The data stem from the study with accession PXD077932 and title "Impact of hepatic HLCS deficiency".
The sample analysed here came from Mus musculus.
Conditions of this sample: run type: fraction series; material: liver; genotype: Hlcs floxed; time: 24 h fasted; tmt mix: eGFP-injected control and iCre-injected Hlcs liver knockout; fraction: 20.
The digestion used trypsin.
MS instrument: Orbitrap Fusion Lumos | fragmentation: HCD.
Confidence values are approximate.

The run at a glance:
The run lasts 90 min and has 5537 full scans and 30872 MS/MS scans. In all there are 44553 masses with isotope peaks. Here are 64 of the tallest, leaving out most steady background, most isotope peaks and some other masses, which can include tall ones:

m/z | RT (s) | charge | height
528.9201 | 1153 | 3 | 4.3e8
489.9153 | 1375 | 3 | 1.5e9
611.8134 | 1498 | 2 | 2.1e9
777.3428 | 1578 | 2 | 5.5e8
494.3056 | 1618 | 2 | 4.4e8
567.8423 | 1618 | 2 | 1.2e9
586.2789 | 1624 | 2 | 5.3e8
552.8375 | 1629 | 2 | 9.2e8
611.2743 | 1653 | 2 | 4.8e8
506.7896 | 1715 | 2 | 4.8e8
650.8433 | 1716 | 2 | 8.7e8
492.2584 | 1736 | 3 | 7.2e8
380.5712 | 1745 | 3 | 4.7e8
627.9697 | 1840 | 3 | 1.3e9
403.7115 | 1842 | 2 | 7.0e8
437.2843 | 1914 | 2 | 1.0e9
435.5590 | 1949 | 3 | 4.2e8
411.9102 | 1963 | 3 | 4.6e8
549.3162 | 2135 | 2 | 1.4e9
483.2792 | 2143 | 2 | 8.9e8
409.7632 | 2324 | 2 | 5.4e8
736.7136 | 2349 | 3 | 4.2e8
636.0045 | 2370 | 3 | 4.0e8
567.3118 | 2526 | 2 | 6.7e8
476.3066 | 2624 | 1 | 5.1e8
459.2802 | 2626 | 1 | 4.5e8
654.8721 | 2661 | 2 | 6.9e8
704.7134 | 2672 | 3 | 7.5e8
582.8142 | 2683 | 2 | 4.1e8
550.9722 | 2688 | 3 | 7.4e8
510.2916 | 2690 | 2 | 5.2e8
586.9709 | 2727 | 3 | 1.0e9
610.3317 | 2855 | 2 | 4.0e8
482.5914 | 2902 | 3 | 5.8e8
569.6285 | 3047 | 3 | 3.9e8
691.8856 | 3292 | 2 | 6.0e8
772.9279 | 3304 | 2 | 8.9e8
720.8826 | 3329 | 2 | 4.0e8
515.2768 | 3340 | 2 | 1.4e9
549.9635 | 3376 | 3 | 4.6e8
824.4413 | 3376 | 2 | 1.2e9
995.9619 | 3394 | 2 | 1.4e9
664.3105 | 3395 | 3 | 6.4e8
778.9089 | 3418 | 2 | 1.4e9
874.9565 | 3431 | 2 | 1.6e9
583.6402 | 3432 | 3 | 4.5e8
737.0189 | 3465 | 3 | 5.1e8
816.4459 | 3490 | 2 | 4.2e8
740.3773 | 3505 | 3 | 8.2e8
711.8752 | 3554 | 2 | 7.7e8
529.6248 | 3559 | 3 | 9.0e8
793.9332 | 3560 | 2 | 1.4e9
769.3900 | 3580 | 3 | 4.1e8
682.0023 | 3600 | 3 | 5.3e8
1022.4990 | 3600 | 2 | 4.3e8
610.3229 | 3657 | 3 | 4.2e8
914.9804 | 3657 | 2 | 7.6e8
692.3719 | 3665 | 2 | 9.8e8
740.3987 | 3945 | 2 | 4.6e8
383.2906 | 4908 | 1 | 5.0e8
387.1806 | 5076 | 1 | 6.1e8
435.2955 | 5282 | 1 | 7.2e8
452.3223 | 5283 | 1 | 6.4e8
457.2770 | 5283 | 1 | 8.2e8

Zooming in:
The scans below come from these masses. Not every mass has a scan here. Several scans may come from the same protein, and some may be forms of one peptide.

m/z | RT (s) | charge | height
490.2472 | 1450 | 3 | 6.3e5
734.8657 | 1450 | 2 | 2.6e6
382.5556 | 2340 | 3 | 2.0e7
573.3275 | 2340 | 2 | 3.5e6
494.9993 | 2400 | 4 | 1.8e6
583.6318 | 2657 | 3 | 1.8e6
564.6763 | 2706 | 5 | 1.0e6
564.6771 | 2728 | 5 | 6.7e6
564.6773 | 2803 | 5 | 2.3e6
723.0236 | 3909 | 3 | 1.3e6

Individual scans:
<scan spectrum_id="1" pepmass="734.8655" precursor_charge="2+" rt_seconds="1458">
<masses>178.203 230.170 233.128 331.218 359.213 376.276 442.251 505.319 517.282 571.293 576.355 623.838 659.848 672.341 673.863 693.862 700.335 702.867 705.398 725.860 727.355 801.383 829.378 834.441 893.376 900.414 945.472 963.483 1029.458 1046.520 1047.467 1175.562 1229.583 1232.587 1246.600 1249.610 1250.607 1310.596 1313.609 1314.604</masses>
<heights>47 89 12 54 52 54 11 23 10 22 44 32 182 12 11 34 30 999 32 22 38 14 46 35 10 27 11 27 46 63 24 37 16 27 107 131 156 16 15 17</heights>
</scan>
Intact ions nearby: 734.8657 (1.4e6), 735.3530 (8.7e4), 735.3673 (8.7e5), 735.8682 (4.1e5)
Proposed sequence: [TMT6plex]-EM[Oxidation]EEEAEK[TMT6plex]
Probability: 90%
Could also be: -
Protein: Polyadenylate-binding protein 2 (Pabpn1, Q8CCS6)
Assignments: 230.170 tag ion; 331.218 a1; 359.213 b1; 376.276 y1; 442.251 b2-CH4SO; 505.319 y2; 571.293 b3-CH4SO; 576.355 y3; 700.335 b4-CH4SO; 702.867 prec-CH4SO++; 705.398 y4; 725.860 prec-H2O++; 829.378 b5-CH4SO; 834.441 y5; 893.376 b5; 900.414 b6-CH4SO; 945.472 y6-H2O; 963.483 y6; 1029.458 b7-CH4SO; 1046.520 y7-CH4SO

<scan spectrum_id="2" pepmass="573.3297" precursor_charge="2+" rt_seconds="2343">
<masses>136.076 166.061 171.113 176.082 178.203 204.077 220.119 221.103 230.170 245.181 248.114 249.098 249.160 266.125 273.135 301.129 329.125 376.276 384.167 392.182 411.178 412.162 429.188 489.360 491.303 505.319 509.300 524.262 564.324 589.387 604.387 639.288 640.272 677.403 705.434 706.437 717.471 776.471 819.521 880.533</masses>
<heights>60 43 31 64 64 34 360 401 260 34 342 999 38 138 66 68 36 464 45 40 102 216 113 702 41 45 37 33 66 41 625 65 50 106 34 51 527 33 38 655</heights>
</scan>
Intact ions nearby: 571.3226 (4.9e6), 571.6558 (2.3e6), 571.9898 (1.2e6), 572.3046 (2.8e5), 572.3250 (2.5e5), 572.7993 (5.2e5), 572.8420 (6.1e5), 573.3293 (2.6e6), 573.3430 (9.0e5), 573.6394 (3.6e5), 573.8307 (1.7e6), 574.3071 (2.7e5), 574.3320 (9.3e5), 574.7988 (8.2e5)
Proposed sequence: QHYIDLK[TMT6plex]
Probability: 99%
Could also be: -
Protein: Nucleoside diphosphate kinase B (Nme2, Q01768)
Assignments: 136.076 immonium Y; 230.170 tag ion; 248.114 b2-H2O; 249.098 b2-NH3; 266.125 b2; 273.135 int HY-CO; 301.129 int HY; 376.276 y1; 392.182 int YID; 411.178 b3-H2O; 412.162 b3-NH3; 429.188 b3; 489.360 y2; 509.300 y6++; 524.262 b4-H2O; 564.324 prec-H2O++; 604.387 y3; 639.288 b5-H2O; 640.272 b5-NH3; 717.471 y4; 880.533 y5

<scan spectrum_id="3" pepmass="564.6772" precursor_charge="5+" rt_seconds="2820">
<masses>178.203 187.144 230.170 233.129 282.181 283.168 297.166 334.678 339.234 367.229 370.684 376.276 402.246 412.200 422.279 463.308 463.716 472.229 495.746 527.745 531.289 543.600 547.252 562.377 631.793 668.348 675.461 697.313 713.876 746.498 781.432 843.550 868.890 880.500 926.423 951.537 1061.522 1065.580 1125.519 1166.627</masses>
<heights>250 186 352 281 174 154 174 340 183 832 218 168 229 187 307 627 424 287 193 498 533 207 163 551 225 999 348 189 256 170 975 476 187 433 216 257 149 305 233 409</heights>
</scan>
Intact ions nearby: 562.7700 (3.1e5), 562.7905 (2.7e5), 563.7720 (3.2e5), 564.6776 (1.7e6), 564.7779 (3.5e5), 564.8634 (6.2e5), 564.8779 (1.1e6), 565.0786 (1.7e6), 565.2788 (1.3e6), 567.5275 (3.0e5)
Proposed sequence: [TMT6plex]-HPEM[Oxidation]ADQAHMPYTNAVIHEVQR
Probability: 99%
Could also be: -
Protein: Cytochrome P450 2D9 (Cyp2d9, P11714)
Assignments: 230.170 tag ion; 297.166 b3++; 334.678 y5++; 339.234 a1; 367.229 b1; 370.684 b4++; 402.246 y3; 463.716 b6++; 527.745 b7++; 531.289 y4; 547.252 int PYTNA; 631.793 b9++; 668.348 y5; 697.313 b10++; 713.876 y12++; 781.432 y6; 868.890 b13-H2O++; 880.500 y7; 926.423 b6; 951.537 y8; 1061.522 b8-CH4SO; 1065.580 y9; 1125.519 b8; 1166.627 y10

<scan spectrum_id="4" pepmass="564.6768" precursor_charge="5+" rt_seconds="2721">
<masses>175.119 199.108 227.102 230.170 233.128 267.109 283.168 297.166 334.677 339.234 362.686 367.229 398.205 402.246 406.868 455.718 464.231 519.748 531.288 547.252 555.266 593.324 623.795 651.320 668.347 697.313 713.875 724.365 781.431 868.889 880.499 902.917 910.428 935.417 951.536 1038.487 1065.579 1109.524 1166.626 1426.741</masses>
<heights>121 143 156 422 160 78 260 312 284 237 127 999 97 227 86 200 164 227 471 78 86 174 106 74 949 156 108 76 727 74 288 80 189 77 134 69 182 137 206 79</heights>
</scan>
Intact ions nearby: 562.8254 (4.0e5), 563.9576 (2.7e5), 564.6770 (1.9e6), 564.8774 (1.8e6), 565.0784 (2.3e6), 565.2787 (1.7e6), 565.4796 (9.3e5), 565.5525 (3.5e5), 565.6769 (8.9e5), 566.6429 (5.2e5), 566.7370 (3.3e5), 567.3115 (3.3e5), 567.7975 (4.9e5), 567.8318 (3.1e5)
The same precursor as scan 3, but 2 min earlier. A modification may sit on another residue here, which would move the fragments between the two sites. The peaks in common include that scan's y5, y5++, y6, y7, y8, y9, y10 and y12++.
Proposed sequence: [TMT6plex]-HPEMADQAHM[Oxidation]PYTNAVIHEVQR
Probability: 99%
Could also be: -
Protein: Cytochrome P450 2D9 (Cyp2d9, P11714)
Assignments: 175.119 y1; 199.108 int PE-CO; 227.102 int PE; 230.170 tag ion; 267.109 int HE; 297.166 b3++; 334.677 y5++; 339.234 a1; 362.686 b4++; 367.229 b1; 398.205 b5++; 402.246 y3; 455.718 b6++; 519.748 b7++; 531.288 y4; 547.252 int PYTNA; 555.266 b8++; 593.324 b3; 623.795 b9++; 651.320 y5-NH3; 668.347 y5; 697.313 b10++; 713.875 y12++; 724.365 b4; 781.431 y6; 868.889 b13-H2O++; 880.499 y7; 910.428 b6; 951.536 y8; 1038.487 b7; 1065.579 y9; 1109.524 b8; 1166.626 y10; 1426.741 y12

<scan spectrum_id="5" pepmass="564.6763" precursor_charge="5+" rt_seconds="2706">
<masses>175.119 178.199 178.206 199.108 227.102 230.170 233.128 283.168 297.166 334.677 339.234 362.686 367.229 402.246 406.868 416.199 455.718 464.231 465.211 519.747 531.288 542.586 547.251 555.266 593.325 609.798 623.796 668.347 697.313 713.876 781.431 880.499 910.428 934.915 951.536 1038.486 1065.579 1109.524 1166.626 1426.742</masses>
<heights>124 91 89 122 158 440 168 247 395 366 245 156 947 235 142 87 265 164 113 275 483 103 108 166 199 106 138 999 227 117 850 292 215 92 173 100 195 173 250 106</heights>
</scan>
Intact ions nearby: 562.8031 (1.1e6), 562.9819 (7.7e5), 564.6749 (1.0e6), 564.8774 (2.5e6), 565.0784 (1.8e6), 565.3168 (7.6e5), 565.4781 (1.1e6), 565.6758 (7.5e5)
Same precursor as scan 4 and at about the same time. The peaks in common include that scan's y5++, y6, y7, y8, y9, y10, y12 and y12++.
Proposed sequence: [TMT6plex]-HPEMADQAHM[Oxidation]PYTNAVIHEVQR
Probability: 99%
Could also be: -
Protein: Cytochrome P450 2D9 (Cyp2d9, P11714)
Assignments: 175.119 y1; 199.108 int PE-CO; 227.102 int PE; 230.170 tag ion; 297.166 b3++; 334.677 y5++; 339.234 a1; 362.686 b4++; 367.229 b1; 402.246 y3; 416.199 b9+++; 455.718 b6++; 465.211 b10+++; 519.747 b7++; 531.288 y4; 547.251 int PYTNA; 555.266 b8++; 593.325 b3; 623.796 b9++; 668.347 y5; 697.313 b10++; 713.876 y12++; 781.431 y6; 880.499 y7; 910.428 b6; 934.915 b14++; 951.536 y8; 1038.486 b7; 1065.579 y9; 1109.524 b8; 1166.626 y10; 1426.742 y12

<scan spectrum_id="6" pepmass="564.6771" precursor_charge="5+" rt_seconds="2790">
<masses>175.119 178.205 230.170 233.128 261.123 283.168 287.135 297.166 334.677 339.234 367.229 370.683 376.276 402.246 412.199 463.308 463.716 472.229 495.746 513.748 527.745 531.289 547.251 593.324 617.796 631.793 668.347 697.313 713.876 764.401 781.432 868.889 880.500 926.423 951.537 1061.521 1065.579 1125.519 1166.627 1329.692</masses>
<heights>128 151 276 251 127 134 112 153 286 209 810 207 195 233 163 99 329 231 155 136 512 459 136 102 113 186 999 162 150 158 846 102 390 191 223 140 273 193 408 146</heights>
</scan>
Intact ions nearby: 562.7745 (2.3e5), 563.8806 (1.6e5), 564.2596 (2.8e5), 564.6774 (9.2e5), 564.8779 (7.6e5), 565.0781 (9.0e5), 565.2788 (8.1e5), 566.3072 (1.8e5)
The same precursor as scan 3 and at about the same time. Recurring here: scan 3's y5, y5++, y6, y7, y8, y9, y10 and y12++.
Proposed sequence: [TMT6plex]-HPEM[Oxidation]ADQAHMPYTNAVIHEVQR
Probability: 99%
Could also be: -
Protein: Cytochrome P450 2D9 (Cyp2d9, P11714)
Assignments: 175.119 y1; 230.170 tag ion; 233.128 int PY-CO; 261.123 int PY; 287.135 int TNA; 297.166 b3++; 334.677 y5++; 339.234 a1; 367.229 b1; 370.683 b4++; 402.246 y3; 463.716 b6++; 527.745 b7++; 531.289 y4; 547.251 int PYTNA; 593.324 b3; 631.793 b9++; 668.347 y5; 697.313 b10++; 713.876 y12++; 764.401 y6-NH3; 781.432 y6; 868.889 b13-H2O++; 880.500 y7; 926.423 b6; 951.537 y8; 1061.521 b8-CH4SO; 1065.579 y9; 1125.519 b8; 1166.627 y10; 1329.692 y11

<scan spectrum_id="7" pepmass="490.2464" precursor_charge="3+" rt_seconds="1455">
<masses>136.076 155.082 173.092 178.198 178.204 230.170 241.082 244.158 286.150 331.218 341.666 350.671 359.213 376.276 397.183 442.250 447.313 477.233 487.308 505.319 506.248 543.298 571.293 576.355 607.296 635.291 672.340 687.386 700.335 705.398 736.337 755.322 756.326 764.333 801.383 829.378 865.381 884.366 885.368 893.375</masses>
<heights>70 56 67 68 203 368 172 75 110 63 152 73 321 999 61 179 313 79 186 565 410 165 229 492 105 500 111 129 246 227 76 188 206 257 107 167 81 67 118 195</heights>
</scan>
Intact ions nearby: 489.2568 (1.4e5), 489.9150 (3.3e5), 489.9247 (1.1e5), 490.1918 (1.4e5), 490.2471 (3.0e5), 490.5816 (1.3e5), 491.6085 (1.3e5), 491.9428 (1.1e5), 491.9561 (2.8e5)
The same neutral mass as scan 1, at another charge and at about the same time. Shared peaks include scan 1's b1, b5, y1, y2, y3 and y4.
Proposed sequence: [TMT6plex]-EM[Oxidation]EEEAEK[TMT6plex]
Probability: 99%
Could also be: -
Protein: Polyadenylate-binding protein 2 (Pabpn1, Q8CCS6)
Assignments: 230.170 tag ion; 244.158 y2-H2O++; 331.218 a1; 359.213 b1; 376.276 y1; 442.250 b2-CH4SO; 487.308 y2-H2O; 505.319 y2; 506.248 b2; 571.293 b3-CH4SO; 576.355 y3; 607.296 a3; 635.291 b3; 687.386 y4-H2O; 700.335 b4-CH4SO; 705.398 y4; 736.337 a4; 764.333 b4; 829.378 b5-CH4SO; 865.381 a5; 893.375 b5

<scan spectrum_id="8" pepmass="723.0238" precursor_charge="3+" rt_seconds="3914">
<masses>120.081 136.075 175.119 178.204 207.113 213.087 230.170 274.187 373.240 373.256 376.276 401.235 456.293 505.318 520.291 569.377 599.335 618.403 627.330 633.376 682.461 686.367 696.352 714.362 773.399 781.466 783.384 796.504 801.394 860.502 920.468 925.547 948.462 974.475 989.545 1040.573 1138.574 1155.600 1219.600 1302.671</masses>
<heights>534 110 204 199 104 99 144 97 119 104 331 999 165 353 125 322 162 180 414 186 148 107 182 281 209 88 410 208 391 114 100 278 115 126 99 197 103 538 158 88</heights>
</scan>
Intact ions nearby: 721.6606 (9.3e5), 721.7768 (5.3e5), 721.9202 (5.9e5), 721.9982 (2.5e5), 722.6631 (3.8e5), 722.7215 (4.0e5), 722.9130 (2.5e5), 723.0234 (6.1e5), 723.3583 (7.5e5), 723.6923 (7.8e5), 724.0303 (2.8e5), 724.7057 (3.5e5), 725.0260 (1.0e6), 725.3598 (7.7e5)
Proposed sequence: [TMT6plex]-GNPESSFN[Deamidated]DENLLM[Oxidation]VVR
Probability: 95%
Could also be: -
Protein: Cytochrome P450 2D9 (Cyp2d9, P11714)
Assignments: 120.081 immonium F; 175.119 y1; 230.170 tag ion; 274.187 y2; 373.240 a2; 373.256 y3; 401.235 b2; 456.293 y4-CH4SO; 520.291 y4; 569.377 y5-CH4SO; 599.335 a4; 627.330 b4; 633.376 y5; 682.461 y6-CH4SO; 686.367 a5; 696.352 b5-H2O; 714.362 b5; 773.399 a6; 783.384 b6-H2O; 796.504 y7-CH4SO; 801.394 b6; 860.502 y7; 920.468 a7; 925.547 y8-CH4SO; 948.462 b7; 989.545 y8; 1040.573 y9-CH4SO; 1155.600 y10-CH4SO; 1219.600 y10; 1302.671 y11-CH4SO

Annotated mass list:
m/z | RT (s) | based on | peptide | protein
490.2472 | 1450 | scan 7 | [TMT6plex]-EM[Oxidation]EEEAEK[TMT6plex] | Pabpn1
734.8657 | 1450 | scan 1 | [TMT6plex]-EM[Oxidation]EEEAEK[TMT6plex] | Pabpn1
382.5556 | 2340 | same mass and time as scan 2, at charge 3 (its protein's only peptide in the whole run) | QHYIDLK[TMT6plex] | Nme2 (rests on one peptide)
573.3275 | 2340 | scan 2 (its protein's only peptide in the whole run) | QHYIDLK[TMT6plex] | Nme2 (rests on one peptide)
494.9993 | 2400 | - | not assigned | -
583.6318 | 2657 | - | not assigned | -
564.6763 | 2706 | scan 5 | [TMT6plex]-HPEMADQAHM[Oxidation]PYTNAVIHEVQR | Cyp2d9
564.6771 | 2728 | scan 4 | [TMT6plex]-HPEMADQAHM[Oxidation]PYTNAVIHEVQR | Cyp2d9
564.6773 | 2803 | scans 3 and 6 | [TMT6plex]-HPEM[Oxidation]ADQAHMPYTNAVIHEVQR | Cyp2d9
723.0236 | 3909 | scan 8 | [TMT6plex]-GNPESSFN[Deamidated]DENLLM[Oxidation]VVR | Cyp2d9

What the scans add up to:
- Scans 3, 4, 5, 6 and 8: 2 peptides of Cytochrome P450 2D9 (Cyp2d9, P11714). These scans cover residues 287-303 and 347-368 of its 504 residues.